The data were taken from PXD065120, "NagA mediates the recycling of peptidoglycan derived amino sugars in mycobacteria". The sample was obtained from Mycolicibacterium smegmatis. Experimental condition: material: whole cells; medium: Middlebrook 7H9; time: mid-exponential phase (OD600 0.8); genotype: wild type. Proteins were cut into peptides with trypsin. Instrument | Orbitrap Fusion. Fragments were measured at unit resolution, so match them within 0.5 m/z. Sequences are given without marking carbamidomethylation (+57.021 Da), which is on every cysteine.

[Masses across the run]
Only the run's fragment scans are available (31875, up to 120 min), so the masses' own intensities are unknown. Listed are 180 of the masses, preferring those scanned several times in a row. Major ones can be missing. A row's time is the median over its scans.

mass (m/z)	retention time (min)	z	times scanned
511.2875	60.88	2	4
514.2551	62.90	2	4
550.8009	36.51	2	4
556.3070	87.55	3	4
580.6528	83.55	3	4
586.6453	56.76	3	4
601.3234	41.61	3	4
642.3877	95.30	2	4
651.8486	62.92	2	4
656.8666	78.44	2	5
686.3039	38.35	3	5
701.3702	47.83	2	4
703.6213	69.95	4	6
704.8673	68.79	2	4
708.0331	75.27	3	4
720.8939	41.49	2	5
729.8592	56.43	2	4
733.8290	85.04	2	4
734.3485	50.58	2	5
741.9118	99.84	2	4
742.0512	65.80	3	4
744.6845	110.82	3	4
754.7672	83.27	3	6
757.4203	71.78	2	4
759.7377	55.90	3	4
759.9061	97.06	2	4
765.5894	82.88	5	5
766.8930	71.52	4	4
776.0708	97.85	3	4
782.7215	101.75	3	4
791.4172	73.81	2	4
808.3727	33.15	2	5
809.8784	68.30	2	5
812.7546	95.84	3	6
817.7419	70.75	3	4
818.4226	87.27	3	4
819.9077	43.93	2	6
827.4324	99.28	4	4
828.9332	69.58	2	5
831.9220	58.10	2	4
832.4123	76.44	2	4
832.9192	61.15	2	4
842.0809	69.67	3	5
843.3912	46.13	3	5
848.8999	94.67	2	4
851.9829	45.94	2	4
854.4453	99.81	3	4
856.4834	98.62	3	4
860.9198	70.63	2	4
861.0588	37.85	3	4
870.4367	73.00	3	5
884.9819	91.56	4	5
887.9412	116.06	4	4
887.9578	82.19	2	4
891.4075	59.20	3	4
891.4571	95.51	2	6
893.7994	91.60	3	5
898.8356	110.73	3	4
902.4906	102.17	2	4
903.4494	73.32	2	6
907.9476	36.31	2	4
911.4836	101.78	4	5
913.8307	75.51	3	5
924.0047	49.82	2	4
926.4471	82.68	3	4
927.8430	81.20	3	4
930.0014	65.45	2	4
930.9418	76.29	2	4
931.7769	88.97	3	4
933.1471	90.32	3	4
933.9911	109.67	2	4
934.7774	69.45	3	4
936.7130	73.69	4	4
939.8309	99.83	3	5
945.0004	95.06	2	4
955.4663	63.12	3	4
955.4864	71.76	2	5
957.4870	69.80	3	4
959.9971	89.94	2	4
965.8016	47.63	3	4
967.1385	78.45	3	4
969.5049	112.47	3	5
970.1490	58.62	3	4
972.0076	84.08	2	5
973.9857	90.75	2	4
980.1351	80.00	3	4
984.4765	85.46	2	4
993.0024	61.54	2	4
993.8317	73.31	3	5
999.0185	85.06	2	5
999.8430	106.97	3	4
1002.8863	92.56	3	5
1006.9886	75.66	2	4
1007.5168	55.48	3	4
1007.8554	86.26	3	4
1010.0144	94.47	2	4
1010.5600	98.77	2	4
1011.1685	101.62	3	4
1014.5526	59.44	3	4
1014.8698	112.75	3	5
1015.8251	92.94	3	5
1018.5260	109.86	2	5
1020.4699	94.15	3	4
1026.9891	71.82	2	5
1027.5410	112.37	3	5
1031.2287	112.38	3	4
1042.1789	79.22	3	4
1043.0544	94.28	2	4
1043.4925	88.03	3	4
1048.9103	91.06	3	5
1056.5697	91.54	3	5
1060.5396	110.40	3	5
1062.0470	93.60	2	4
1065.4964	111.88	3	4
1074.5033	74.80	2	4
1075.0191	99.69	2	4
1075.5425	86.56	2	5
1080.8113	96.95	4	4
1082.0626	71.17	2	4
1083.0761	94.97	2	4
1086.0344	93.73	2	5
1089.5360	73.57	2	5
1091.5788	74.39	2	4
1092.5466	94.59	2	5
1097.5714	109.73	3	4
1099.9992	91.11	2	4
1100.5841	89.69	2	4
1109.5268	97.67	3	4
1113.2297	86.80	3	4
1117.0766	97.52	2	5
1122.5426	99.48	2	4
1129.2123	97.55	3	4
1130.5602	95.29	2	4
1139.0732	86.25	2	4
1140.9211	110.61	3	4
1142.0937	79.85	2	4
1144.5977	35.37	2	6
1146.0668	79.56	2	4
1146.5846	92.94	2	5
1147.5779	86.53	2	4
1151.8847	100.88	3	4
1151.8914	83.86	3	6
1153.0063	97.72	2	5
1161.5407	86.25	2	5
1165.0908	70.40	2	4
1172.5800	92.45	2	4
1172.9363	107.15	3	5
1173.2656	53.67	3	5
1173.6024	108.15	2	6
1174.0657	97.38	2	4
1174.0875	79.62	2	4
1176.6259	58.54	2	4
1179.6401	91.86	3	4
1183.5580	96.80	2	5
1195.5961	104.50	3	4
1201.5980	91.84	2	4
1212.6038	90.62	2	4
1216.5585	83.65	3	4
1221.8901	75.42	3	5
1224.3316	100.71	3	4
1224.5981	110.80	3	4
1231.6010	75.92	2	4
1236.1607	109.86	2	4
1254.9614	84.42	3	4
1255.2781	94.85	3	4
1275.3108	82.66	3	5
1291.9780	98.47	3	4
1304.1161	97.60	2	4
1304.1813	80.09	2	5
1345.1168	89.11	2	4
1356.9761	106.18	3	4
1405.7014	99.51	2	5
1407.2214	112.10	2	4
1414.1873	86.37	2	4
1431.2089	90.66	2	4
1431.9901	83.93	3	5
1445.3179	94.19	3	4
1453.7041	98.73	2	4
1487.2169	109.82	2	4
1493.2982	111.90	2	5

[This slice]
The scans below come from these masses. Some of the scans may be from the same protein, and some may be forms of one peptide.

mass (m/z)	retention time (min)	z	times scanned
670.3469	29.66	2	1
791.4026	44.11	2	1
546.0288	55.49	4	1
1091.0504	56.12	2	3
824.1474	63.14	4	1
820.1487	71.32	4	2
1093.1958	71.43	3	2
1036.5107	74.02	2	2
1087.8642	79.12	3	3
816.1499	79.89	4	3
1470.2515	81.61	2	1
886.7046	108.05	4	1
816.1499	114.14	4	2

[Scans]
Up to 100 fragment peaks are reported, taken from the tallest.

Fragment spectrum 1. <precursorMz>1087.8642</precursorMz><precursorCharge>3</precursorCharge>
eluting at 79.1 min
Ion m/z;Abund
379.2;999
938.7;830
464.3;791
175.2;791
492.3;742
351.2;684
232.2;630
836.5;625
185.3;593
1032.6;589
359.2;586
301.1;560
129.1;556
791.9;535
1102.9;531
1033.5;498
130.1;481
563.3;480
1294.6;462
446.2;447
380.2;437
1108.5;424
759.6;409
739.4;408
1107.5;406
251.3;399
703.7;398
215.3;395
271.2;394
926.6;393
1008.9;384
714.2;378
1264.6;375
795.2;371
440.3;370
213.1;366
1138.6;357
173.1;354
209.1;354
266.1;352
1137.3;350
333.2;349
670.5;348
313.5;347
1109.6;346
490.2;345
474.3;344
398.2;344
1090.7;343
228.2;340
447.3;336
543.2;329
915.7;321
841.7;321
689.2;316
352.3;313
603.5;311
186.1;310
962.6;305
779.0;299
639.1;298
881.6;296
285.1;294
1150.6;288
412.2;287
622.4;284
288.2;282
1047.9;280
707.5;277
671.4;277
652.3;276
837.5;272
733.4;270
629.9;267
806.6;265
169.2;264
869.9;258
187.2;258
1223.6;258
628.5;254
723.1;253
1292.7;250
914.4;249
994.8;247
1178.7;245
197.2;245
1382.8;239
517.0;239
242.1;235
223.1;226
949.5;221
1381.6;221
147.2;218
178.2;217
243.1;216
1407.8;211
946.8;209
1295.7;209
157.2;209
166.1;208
Rank 1: LGAHLASGTTVMHEGFVNFNAGTLGTSMVEGR
Certainty: 99%
From: 2,3,4,5-tetrahydropyridine-2,6-dicarboxylate N-succinyltransferase (dapD, A0R2G5)
Fragment annotation: 175.2 is y1, 232.2 is y2, 242.1 is b3, 379.2 is b4, 492.3 is b5, 563.3 is b6, 622.4 is a7, 639.1 is b13(2+), 707.5 is b8, 836.5 is y8, 837.5 is y8 13C, 949.5 is y9, 1107.5 is y11, 1178.7 is y12, 1292.7 is y13 or b26(2+)

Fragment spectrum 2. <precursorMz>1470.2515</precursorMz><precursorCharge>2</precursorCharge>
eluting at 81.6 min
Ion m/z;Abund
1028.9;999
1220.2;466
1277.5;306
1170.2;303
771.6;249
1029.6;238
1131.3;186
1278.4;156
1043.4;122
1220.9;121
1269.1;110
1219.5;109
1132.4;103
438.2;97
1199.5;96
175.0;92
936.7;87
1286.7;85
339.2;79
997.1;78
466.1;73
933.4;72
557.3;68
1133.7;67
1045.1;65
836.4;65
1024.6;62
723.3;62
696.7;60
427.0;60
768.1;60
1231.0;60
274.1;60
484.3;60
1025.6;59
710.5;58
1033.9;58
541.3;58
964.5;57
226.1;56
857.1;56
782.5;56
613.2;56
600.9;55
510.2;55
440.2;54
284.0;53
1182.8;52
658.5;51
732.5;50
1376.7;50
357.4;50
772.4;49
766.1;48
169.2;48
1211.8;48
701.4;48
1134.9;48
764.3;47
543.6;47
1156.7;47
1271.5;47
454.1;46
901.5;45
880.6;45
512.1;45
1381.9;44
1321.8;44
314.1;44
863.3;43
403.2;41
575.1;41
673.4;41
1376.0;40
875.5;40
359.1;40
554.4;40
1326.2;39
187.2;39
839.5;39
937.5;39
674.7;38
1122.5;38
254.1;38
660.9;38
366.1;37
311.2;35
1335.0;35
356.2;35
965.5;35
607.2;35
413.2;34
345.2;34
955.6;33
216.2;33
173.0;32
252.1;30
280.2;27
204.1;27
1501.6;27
Rank 1: LTGDDVPADLAALTGKDEDRDVEVVAVR
Certainty: 99%
From: 2,3,4,5-tetrahydropyridine-2,6-dicarboxylate N-succinyltransferase (dapD, A0R2G5)
Fragment annotation: 175.0 is y1, 187.2 is a2, 254.1 is b3-18, 274.1 is y2, 345.2 is y3, 359.1 is a4, 484.3 is b5-18, 771.6 is y7, 936.7 is y17(2+), 1024.6 is y9-18, 1028.9 is y19(2+), 1170.2 is y22(2+), 1199.5 is b23(2+), 1219.5 is y23(2+), 1277.5 is y24(2+), 1286.7 is y11

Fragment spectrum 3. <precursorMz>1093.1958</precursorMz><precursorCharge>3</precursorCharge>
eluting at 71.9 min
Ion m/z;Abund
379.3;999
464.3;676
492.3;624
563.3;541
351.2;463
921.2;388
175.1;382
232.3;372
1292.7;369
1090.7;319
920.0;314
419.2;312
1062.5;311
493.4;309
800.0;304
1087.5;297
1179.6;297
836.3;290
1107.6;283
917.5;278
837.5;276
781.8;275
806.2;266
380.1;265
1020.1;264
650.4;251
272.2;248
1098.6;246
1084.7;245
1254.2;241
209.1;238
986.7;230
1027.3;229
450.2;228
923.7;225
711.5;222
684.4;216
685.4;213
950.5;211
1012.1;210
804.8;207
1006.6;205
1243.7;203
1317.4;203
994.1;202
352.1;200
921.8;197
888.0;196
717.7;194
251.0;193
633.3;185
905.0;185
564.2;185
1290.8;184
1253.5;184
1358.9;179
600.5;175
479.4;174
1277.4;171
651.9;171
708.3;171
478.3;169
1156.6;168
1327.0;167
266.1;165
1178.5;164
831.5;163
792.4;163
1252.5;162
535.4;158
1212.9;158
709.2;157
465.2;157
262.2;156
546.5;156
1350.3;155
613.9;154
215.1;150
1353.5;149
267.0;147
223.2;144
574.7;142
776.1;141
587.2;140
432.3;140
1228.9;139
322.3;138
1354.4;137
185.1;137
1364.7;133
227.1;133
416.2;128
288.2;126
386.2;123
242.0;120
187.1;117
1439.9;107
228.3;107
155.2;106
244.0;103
Against scan 1, the neutral mass is about 15.99 Da heavier. The peaks in common include that scan's b4, b5, b6, y1, y2, y8, y11 and y12.
Rank 1: LGAHLASGTTVM(ox)HEGFVNFNAGTLGTSMVEGR
Certainty: 90%
From: 2,3,4,5-tetrahydropyridine-2,6-dicarboxylate N-succinyltransferase (dapD, A0R2G5)
Fragment annotation: 175.1 is y1, 232.3 is y2, 351.2 is a4, 379.3 is b4, 380.1 is b4 13C, 464.3 is a5, 492.3 is b5, 535.4 is a6, 563.3 is b6, 564.2 is b6 13C, 650.4 is b7, 711.5 is b14(2+), 836.3 is y8, 920.0 is b18(2+), 1087.5 is p-18(3+), 1107.6 is y11, 1178.5 is y12, 1292.7 is y13 or b13

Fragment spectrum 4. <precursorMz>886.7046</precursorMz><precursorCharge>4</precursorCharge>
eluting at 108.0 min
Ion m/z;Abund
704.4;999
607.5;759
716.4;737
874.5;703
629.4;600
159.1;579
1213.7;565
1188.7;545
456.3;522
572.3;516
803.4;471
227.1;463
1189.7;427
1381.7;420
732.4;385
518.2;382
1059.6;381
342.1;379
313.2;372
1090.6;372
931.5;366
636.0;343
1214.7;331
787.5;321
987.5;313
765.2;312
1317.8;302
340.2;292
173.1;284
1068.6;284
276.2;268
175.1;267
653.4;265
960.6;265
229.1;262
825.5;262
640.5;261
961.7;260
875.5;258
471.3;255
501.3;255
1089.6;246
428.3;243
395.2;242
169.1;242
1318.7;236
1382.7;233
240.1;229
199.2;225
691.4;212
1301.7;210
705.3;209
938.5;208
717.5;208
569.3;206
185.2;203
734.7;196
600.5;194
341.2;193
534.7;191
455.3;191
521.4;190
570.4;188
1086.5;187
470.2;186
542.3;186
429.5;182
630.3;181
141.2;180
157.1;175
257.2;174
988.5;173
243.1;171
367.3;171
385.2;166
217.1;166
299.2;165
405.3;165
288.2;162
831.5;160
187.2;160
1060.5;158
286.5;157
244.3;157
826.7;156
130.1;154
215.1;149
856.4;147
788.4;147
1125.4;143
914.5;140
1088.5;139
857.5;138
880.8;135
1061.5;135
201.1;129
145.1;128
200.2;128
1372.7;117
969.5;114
Rank 1: TAASGIGLATITADGTVLDTWFPAPELSASGPAGTAR
Certainty: 90%
From: 2,3,4,5-tetrahydropyridine-2,6-dicarboxylate N-succinyltransferase (dapD, A0R2G5)
Fragment annotation: 145.1 is a2, 157.1 is y1-18, 159.1 is imm W, 173.1 is b2, 175.1 is y1, 313.2 is b4-18, 501.3 is b6, 572.3 is y6, 607.5 is y13(2+), 629.4 is y7, 630.3 is y7 13C, 653.4 is b8-18, 691.4 is y15(2+), 716.4 is y8, 717.5 is y8 13C, 787.5 is y9, 788.4 is y9 13C, 874.5 is y10, 875.5 is y10 13C, 938.5 is b11-18, 969.5 is y11-18, 987.5 is y11, 988.5 is y11 13C, 1213.7 is y13, 1381.7 is y15, 1382.7 is y15 13C

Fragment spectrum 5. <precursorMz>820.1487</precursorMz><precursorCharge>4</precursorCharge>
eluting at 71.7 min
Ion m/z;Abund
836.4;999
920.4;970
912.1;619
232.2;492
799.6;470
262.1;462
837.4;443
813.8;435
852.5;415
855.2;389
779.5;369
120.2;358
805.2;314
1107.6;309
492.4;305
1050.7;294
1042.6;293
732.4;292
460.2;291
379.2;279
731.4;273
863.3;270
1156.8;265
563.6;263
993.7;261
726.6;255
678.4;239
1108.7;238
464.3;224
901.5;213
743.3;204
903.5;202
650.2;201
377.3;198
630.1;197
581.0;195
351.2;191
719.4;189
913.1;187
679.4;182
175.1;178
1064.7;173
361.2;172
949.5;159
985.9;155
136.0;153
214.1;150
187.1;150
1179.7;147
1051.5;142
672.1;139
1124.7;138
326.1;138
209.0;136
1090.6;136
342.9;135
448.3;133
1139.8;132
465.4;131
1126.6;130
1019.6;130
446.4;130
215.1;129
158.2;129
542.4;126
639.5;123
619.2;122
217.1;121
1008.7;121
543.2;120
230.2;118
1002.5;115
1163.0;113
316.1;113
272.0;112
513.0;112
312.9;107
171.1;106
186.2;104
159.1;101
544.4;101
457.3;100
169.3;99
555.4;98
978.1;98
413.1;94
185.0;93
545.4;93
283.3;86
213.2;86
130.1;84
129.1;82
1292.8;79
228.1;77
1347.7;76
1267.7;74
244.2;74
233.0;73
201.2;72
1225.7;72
Same neutral mass as scan 3, at another charge and at about the same time. The peaks in common include that scan's b4, b5, b6, b18(2+), y1, y2, y8 and y11.
Rank 1: LGAHLASGTTVM(ox)HEGFVNFNAGTLGTSMVEGR
Certainty: 98%
From: 2,3,4,5-tetrahydropyridine-2,6-dicarboxylate N-succinyltransferase (dapD, A0R2G5)
Fragment annotation: 120.2 is imm F, 171.1 is b2, 175.1 is y1, 214.1 is a3 or y2-18, 232.2 is y2, 361.2 is y3, 379.2 is b4, 460.2 is y4, 492.4 is b5, 563.6 is b6, 678.4 is y6, 779.5 is y7, 813.8 is b16(2+), 836.4 is y8, 837.4 is y8 13C, 863.3 is b17(2+), 920.4 is b18(2+), 949.5 is y9, 993.7 is y19(2+) or b19(2+), 1008.7 is b11, 1050.7 is b20(2+) or y10, 1090.6 is y11-17, 1107.6 is y11, 1108.7 is y11 13C

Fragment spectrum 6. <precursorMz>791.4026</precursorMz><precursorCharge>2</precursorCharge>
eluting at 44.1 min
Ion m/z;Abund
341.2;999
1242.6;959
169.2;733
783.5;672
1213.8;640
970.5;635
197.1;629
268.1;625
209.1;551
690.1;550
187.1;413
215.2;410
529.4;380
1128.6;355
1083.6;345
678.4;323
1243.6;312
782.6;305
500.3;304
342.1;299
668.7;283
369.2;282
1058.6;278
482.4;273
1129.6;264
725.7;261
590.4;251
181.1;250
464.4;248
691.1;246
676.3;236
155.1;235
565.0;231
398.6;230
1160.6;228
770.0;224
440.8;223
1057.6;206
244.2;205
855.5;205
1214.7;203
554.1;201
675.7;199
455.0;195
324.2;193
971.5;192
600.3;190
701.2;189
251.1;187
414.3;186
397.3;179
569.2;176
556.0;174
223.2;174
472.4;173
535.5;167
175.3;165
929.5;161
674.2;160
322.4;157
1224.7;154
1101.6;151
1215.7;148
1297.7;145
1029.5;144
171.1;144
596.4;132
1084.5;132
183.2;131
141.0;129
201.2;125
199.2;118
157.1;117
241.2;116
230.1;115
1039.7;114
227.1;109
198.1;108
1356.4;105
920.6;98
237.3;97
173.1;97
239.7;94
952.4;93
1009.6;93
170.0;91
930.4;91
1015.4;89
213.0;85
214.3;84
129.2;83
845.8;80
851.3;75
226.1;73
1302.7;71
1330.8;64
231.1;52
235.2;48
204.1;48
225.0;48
Rank 1: RDGTGITLNEALHAN
Certainty: 99%
From: 2,3,4,5-tetrahydropyridine-2,6-dicarboxylate N-succinyltransferase (dapD, A0R2G5)
Fragment annotation: 129.2 is a1, 204.1 is y2, 244.2 is a2, 324.2 is y3-17, 341.2 is y3, 529.4 is b10(2+), 600.3 is b6, 690.1 is b13(2+), 701.2 is b7, 782.6 is p-18(2+), 1057.6 is b10, 1128.6 is b11, 1129.6 is b11 13C, 1224.7 is b12-17

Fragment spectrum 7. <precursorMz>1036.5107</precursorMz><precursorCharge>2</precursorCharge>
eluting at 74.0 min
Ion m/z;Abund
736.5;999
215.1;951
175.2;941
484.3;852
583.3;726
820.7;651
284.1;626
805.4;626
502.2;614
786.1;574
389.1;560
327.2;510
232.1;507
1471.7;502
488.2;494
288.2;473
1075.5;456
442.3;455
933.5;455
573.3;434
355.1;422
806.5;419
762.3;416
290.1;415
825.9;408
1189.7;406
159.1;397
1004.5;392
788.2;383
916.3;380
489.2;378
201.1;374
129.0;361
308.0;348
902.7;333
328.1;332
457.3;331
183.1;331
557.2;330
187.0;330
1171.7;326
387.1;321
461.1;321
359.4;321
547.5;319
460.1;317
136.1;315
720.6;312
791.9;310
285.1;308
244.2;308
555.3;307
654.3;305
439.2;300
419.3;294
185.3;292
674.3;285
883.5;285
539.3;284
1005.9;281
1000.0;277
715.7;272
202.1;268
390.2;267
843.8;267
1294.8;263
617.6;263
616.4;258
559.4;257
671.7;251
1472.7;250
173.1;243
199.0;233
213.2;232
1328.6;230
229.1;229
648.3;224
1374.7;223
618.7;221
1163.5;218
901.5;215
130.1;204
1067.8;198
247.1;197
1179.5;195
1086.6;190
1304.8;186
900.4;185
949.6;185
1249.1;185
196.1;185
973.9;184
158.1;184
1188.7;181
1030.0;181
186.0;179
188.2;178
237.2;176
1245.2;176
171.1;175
Relative to scan 2, this peptide measures about 867.48 Da lighter. Recurring here: that scan's y1. Moved by the same mass, divided by the ion's charge: scan 2's y11 to 419.3 (y3 here), y22(2+) to 736.5 (y14(2+) here), y23(2+) to 786.1 (y15(2+) here).
Rank 1: LTGDDVPADLAALTGKDEDR
Certainty: 99%
From: 2,3,4,5-tetrahydropyridine-2,6-dicarboxylate N-succinyltransferase (dapD, A0R2G5)
Fragment annotation: 158.1 is y1-17, 175.2 is y1, 187.0 is a2, 215.1 is b2, 244.2 is a3, 290.1 is y2, 387.1 is b4, 419.3 is y3, 502.2 is b5, 573.3 is a6, 583.3 is b6-18, 736.5 is y14(2+), 786.1 is y15(2+), 933.5 is y8, 949.6 is b19(2+), 1004.5 is y9, 1075.5 is y10, 1188.7 is y11, 1374.7 is y13, 1471.7 is y14, 1472.7 is y14 13C

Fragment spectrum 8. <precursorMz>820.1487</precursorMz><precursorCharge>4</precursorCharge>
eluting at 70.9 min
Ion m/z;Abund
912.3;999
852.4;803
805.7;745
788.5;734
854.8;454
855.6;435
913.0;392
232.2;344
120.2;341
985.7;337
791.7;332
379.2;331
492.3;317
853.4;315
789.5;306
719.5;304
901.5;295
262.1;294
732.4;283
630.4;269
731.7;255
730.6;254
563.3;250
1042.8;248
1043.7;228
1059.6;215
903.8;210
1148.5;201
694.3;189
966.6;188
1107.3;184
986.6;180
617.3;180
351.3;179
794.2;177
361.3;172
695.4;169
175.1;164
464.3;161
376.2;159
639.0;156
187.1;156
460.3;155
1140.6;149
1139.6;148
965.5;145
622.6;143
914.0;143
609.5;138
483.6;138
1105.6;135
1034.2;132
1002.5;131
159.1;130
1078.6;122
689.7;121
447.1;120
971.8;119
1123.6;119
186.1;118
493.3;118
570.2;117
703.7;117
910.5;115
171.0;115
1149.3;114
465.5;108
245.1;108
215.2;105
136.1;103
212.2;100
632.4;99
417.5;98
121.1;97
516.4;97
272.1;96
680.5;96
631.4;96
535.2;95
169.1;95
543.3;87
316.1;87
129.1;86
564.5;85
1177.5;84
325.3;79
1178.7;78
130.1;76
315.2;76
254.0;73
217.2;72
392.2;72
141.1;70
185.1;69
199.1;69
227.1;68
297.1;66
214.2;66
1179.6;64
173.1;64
Same precursor as scan 5. A modification may sit on another residue here, which would move the fragments between the two sites. Shared peaks include that scan's b2, b4, b5, b6, y1, y2, y3 and y4.
Rank 1: LGAHLASGTTVMHEGFVNFNAGTLGTSM(ox)VEGR
Certainty: 99%
From: 2,3,4,5-tetrahydropyridine-2,6-dicarboxylate N-succinyltransferase (dapD, A0R2G5)
Fragment annotation: 120.2 is imm F, 171.0 is b2, 175.1 is y1, 232.2 is y2, 361.3 is y3, 379.2 is b4, 460.3 is y4, 464.3 is a5, 492.3 is b5, 493.3 is b5 13C, 563.3 is b6, 564.5 is b6 13C, 632.4 is b7-18, 639.0 is b13(2+), 694.3 is y6, 805.7 is b16(2+), 852.4 is y8, 853.4 is y8 13C, 854.8 is b17(2+), 912.3 is b18(2+), 965.5 is y9, 985.7 is b19(2+), 1042.8 is b20(2+), 1105.6 is y11-18, 1123.6 is y11, 1139.6 is b12

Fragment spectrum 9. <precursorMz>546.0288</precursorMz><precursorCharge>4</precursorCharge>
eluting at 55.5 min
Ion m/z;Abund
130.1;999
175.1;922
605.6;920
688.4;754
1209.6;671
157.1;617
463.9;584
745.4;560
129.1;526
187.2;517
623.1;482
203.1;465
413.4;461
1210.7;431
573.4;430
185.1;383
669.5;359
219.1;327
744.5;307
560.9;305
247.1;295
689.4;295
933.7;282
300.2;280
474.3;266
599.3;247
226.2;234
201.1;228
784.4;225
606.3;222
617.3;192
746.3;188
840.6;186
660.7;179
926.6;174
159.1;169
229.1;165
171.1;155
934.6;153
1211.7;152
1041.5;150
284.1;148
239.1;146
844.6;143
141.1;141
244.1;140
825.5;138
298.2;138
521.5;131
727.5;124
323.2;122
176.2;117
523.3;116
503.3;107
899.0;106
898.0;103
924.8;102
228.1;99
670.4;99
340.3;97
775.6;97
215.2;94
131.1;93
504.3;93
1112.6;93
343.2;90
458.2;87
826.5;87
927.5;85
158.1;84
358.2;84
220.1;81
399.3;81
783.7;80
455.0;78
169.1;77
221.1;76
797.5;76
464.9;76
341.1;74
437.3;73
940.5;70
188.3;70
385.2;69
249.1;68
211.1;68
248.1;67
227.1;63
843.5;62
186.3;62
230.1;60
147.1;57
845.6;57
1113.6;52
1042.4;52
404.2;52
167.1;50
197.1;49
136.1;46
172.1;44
Rank 1: TTIADLNDKPADTHDVWLR
Certainty: 99%
From: 2,3,4,5-tetrahydropyridine-2,6-dicarboxylate N-succinyltransferase (dapD, A0R2G5)
Fragment annotation: 157.1 is y1-18, 159.1 is imm W, 175.1 is y1, 185.1 is b2-18, 203.1 is b2, 298.2 is b3-18, 413.4 is y6(2+), 463.9 is y7(2+), 474.3 is y3, 521.5 is y8(2+), 560.9 is y14(3+), 573.4 is y4, 599.3 is y15(3+), 605.6 is y10(2+), 623.1 is y16(3+), 669.5 is y11(2+), 688.4 is y5, 689.4 is y5 13C, 825.5 is y6, 840.6 is y14(2+), 844.6 is b8, 898.0 is y15(2+), 926.6 is y7, 927.5 is y7 13C, 933.7 is y16(2+), 1041.5 is y8, 1042.4 is y8 13C, 1112.6 is y9, 1113.6 is y9 13C, 1209.6 is y10, 1210.7 is y10 13C

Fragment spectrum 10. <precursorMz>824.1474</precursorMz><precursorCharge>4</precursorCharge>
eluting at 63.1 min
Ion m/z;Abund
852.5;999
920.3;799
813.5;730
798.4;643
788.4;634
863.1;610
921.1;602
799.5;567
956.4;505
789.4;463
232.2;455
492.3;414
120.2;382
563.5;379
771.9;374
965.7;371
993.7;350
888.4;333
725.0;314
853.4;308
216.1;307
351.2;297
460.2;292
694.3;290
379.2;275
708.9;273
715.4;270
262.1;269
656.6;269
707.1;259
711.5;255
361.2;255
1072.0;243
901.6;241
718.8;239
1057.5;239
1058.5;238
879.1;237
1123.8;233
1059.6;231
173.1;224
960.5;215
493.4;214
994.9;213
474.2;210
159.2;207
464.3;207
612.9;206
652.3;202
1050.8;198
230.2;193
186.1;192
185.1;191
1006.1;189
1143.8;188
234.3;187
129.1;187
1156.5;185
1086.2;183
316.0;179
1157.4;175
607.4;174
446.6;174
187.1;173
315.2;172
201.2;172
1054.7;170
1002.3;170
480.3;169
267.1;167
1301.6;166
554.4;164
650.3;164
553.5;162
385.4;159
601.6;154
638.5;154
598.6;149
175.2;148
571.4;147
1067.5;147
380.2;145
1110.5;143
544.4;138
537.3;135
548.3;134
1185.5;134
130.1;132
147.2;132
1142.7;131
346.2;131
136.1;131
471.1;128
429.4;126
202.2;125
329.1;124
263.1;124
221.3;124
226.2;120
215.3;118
Against scan 5, this peptide measures about 15.99 Da heavier. Recurring here: that scan's b6, b16(2+), b17(2+), b18(2+), y1, y2, y3 and y4. Shifted by that mass: that scan's y6 to 694.3, y8 to 852.5.
Rank 1: LGAHLASGTTVM(ox)HEGFVNFNAGTLGTSM(ox)VEGR
Certainty: 99%
From: 2,3,4,5-tetrahydropyridine-2,6-dicarboxylate N-succinyltransferase (dapD, A0R2G5)
Fragment annotation: 120.2 is imm F, 175.2 is y1, 232.2 is y2, 361.2 is y3, 379.2 is b4, 460.2 is y4, 464.3 is a5, 492.3 is b5, 563.5 is b6, 607.4 is y5, 650.3 is b7, 694.3 is y6, 711.5 is b14(2+), 813.5 is b16(2+), 852.5 is y8, 853.4 is y8 13C, 863.1 is b17(2+), 920.3 is b18(2+), 993.7 is b19(2+), 1050.8 is b20(2+), 1086.2 is b21(2+), 1143.8 is y21(2+)

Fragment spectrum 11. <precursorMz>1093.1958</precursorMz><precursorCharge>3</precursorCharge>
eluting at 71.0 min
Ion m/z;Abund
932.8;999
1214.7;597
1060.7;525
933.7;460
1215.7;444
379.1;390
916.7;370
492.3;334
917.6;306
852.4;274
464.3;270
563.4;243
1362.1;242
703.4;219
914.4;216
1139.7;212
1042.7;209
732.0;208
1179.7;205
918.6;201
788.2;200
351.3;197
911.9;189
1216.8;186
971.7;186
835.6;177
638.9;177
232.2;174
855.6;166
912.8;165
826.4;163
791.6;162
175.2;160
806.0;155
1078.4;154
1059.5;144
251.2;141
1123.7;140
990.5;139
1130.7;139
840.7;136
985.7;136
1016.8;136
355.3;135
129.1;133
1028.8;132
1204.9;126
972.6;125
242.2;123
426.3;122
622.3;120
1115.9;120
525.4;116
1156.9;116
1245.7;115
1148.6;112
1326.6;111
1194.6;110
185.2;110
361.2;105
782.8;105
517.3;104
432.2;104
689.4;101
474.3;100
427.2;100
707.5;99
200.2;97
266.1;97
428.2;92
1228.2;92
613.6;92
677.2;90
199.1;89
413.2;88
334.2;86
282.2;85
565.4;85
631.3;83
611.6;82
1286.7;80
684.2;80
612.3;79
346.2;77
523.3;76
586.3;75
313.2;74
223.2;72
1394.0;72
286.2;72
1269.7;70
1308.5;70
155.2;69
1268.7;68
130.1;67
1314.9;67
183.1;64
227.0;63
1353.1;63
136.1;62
Same precursor as scan 3. A modification may sit on another residue here, which would move the fragments between the two sites. Recurring here: that scan's b4, b5, b6, y1 and y2.
Rank 1: LGAHLASGTTVMHEGFVNFNAGTLGTSM(ox)VEGR
Certainty: 99%
From: 2,3,4,5-tetrahydropyridine-2,6-dicarboxylate N-succinyltransferase (dapD, A0R2G5)
Fragment annotation: 175.2 is y1, 232.2 is y2, 242.2 is b3, 282.2 is b6(2+), 361.2 is y3, 379.1 is b4, 464.3 is a5, 474.3 is b5-18, 492.3 is b5, 563.4 is b6, 622.3 is a7, 638.9 is b13(2+), 677.2 is y6-17, 689.4 is b8-18, 703.4 is b14(2+), 707.5 is b8, 732.0 is b15(2+), 852.4 is y8, 911.9 is b18(2+), 985.7 is b19(2+), 990.5 is b11-18, 1042.7 is b20(2+), 1139.7 is b12, 1194.6 is y12, 1308.5 is y13, 1314.9 is y25(2+)

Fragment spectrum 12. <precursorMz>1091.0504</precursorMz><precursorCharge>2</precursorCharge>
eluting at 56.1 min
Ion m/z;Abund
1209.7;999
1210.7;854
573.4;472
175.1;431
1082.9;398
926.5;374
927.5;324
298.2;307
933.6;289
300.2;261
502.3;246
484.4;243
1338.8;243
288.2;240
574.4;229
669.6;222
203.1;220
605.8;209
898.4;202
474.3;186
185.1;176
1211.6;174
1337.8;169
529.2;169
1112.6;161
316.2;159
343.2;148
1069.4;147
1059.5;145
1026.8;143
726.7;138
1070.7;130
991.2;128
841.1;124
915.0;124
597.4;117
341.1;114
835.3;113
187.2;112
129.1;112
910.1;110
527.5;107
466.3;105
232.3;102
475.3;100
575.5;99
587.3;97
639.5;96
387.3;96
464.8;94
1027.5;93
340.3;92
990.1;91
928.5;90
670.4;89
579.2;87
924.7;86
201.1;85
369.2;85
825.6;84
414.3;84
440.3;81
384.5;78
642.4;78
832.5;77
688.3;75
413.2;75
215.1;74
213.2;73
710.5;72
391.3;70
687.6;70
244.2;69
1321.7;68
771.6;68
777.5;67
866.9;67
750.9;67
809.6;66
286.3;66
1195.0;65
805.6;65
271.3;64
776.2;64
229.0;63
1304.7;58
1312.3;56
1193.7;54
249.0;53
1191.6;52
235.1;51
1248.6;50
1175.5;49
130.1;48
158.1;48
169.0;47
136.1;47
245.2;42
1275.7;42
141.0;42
The same neutral mass as scan 9, in a different charge state. The peaks in common include that scan's y4, y5, y6, y7, y9, y10, y11(2+) and y16(2+).
Rank 1: TTIADLNDKPADTHDVWLR
Certainty: 99%
From: 2,3,4,5-tetrahydropyridine-2,6-dicarboxylate N-succinyltransferase (dapD, A0R2G5)
Fragment annotation: 158.1 is y1-17, 175.1 is y1 or a2, 185.1 is b2-18, 203.1 is b2, 288.2 is a3 or y2, 298.2 is b3-18, 316.2 is b3, 369.2 is b4-18, 387.3 is b4, 474.3 is y3, 502.3 is b5, 573.4 is y4, 574.4 is y4 13C, 587.3 is a6, 597.4 is b6-18, 669.6 is y11(2+), 688.3 is y5, 825.6 is y6, 926.5 is y7, 933.6 is y16(2+), 990.1 is y17(2+), 1082.9 is p-17(2+), 1112.6 is y9, 1191.6 is y10-18, 1209.7 is y10, 1210.7 is y10 13C, 1337.8 is y11, 1338.8 is b13-18

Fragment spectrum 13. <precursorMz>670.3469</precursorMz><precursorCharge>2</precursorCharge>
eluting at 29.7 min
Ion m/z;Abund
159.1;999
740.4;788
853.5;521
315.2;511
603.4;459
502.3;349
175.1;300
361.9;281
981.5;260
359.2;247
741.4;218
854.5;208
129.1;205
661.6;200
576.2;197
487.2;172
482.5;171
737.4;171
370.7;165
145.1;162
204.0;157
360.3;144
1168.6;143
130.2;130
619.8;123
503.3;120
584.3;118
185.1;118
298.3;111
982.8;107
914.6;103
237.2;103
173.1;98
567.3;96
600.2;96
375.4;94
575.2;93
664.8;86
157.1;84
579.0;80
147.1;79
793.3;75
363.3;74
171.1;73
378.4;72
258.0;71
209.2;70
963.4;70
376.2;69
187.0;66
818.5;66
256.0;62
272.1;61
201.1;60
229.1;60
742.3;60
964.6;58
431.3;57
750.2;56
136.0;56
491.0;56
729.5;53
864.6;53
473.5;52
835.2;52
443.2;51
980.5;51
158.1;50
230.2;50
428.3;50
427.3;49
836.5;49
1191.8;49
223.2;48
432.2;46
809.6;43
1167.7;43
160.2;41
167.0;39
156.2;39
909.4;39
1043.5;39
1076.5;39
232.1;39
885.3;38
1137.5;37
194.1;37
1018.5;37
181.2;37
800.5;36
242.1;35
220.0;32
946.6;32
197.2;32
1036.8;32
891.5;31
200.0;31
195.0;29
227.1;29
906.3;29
Rank 1: TAWQLHTAAGGAR
Certainty: 99%
From: Twin-arginine translocation pathway signal (MSMEI_6634, I7FP48)
Fragment annotation: 145.1 is a2, 157.1 is y1-18, 159.1 is imm W, 173.1 is b2, 175.1 is y1, 229.1 is y2-17, 359.2 is b3, 361.9 is y8-18(2+), 370.7 is y8(2+), 431.3 is y5, 487.2 is b4, 502.3 is y6, 503.3 is y6 13C, 584.3 is y11(2+), 600.2 is b5, 603.4 is y7, 619.8 is y12(2+), 661.6 is p-18(2+), 737.4 is b6, 740.4 is y8, 741.4 is y8 13C, 836.5 is y9-17, 853.5 is y9, 854.5 is y9 13C, 891.5 is b8-18, 909.4 is b8, 980.5 is b9, 981.5 is y10, 1076.5 is b11-18, 1167.7 is y11

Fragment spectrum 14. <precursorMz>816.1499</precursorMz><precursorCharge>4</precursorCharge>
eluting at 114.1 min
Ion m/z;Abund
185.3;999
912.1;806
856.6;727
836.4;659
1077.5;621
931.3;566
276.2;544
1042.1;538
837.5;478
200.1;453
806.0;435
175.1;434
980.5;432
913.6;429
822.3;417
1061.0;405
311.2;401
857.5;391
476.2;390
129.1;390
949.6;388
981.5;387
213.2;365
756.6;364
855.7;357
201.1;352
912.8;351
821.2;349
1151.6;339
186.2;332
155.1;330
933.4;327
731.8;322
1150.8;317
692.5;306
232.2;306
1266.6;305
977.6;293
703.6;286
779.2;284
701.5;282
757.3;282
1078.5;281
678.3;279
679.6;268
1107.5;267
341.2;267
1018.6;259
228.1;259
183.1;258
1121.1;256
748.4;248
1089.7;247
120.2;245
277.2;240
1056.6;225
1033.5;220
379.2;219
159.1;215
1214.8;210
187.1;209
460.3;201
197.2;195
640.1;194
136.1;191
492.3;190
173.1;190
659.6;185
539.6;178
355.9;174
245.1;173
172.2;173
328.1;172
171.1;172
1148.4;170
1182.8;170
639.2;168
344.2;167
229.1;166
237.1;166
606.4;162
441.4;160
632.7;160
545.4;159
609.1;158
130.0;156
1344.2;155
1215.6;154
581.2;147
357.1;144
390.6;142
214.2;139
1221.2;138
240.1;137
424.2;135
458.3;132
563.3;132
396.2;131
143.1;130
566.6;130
Same neutral mass as scan 1, in a different charge state, but 35 min later. Shared peaks include scan 1's b5, b6, b13(2+), y1, y2, y8, y9 and y11.
Rank 1: LGAHLASGTTVMHEGFVNFNAGTLGTSMVEGR
Certainty: 99%
From: 2,3,4,5-tetrahydropyridine-2,6-dicarboxylate N-succinyltransferase (dapD, A0R2G5)
Fragment annotation: 120.2 is imm F, 143.1 is a2, 171.1 is b2, 175.1 is y1, 232.2 is y2, 344.2 is y3-17, 379.2 is b4, 460.3 is y4, 492.3 is b5, 545.4 is b6-18, 563.3 is b6, 639.2 is b13(2+), 678.3 is y6, 703.6 is b14(2+), 731.8 is b15(2+), 779.2 is y7 or y22-18(3+), 836.4 is y8, 912.1 is b18(2+), 949.6 is y9, 1033.5 is y10-17 or b20-18(2+), 1107.5 is y11

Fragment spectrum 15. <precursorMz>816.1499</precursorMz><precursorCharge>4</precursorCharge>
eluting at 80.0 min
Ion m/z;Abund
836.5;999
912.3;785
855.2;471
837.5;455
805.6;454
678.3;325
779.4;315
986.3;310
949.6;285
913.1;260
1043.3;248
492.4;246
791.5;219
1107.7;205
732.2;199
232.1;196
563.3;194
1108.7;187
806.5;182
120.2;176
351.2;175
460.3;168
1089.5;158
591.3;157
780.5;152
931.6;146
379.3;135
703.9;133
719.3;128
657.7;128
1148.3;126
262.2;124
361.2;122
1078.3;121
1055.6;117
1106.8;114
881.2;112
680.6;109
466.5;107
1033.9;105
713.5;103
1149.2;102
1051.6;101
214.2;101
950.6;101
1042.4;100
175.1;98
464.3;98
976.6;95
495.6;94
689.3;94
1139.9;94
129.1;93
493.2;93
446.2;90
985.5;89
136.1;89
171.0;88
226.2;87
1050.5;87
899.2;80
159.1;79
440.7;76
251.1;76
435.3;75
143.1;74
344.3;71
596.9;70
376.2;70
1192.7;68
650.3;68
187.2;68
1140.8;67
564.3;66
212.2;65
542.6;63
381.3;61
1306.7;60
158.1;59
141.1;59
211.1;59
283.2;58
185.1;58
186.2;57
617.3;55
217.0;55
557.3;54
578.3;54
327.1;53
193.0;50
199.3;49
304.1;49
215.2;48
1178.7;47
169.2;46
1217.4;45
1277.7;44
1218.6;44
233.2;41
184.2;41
The same precursor as scan 14, but 34 min earlier. Shared peaks include scan 14's b18(2+), y1, y2, y4, y6, y8, y9 and y11.
Rank 1: LGAHLASGTTVMHEGFVNFNAGTLGTSMVEGR
Certainty: 99%
From: 2,3,4,5-tetrahydropyridine-2,6-dicarboxylate N-succinyltransferase (dapD, A0R2G5)
Fragment annotation: 120.2 is imm F, 143.1 is a2, 158.1 is y1-17, 171.0 is b2, 175.1 is y1, 214.2 is a3 or y2-18, 232.1 is y2, 344.3 is y3-17, 361.2 is y3, 379.3 is b4, 460.3 is y4, 464.3 is a5, 492.4 is b5, 493.2 is b5 13C, 563.3 is b6, 564.3 is b6 13C, 591.3 is y5, 650.3 is b7, 678.3 is y6, 689.3 is b8-18, 719.3 is b21(3+), 732.2 is b15(2+) or b22-18(3+), 779.4 is y7, 780.5 is y7 13C, 805.6 is b16(2+), 836.5 is y8, 837.5 is y8 13C, 855.2 is b17(2+), 912.3 is b18(2+), 931.6 is y9-18, 949.6 is y9, 950.6 is y9 13C, 976.6 is b19-18(2+), 985.5 is b19(2+), 1050.5 is y10, 1078.3 is b21(2+), 1089.5 is y11-18, 1106.8 is b22(2+), 1107.7 is y11, 1148.3 is b23-18(2+), 1178.7 is y12, 1306.7 is y25(2+)

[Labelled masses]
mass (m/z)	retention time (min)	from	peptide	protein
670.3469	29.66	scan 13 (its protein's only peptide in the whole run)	TAWQLHTAAGGAR	Twin-arginine translocation pathway signal (I7FP48) (rests on one peptide)
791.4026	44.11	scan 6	RDGTGITLNEALHAN	dapD
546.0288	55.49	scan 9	TTIADLNDKPADTHDVWLR	dapD
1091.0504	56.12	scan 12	TTIADLNDKPADTHDVWLR	dapD
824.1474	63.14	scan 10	LGAHLASGTTVM(ox)HEGFVNFNAGTLGTSM(ox)VEGR	dapD
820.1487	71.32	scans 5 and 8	LGAHLASGTTVMHEGFVNFNAGTLGTSM(ox)VEGR	dapD
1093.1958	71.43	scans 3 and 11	LGAHLASGTTVMHEGFVNFNAGTLGTSM(ox)VEGR	dapD
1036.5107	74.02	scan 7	LTGDDVPADLAALTGKDEDR	dapD
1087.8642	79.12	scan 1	LGAHLASGTTVMHEGFVNFNAGTLGTSMVEGR	dapD
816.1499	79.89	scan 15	LGAHLASGTTVMHEGFVNFNAGTLGTSMVEGR	dapD
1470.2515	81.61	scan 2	LTGDDVPADLAALTGKDEDRDVEVVAVR	dapD
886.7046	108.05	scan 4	TAASGIGLATITADGTVLDTWFPAPELSASGPAGTAR	dapD
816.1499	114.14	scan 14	LGAHLASGTTVMHEGFVNFNAGTLGTSMVEGR	dapD

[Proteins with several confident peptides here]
- Scans 1, 2, 3, 4, 5, 6, 7, 8, 9, 10, 11, 12, 14 and 15: 6 peptides of 2,3,4,5-tetrahydropyridine-2,6-dicarboxylate N-succinyltransferase (dapD, A0R2G5). These scans cover residues 2-85, 167-198 and 300-314 of its 314 residues.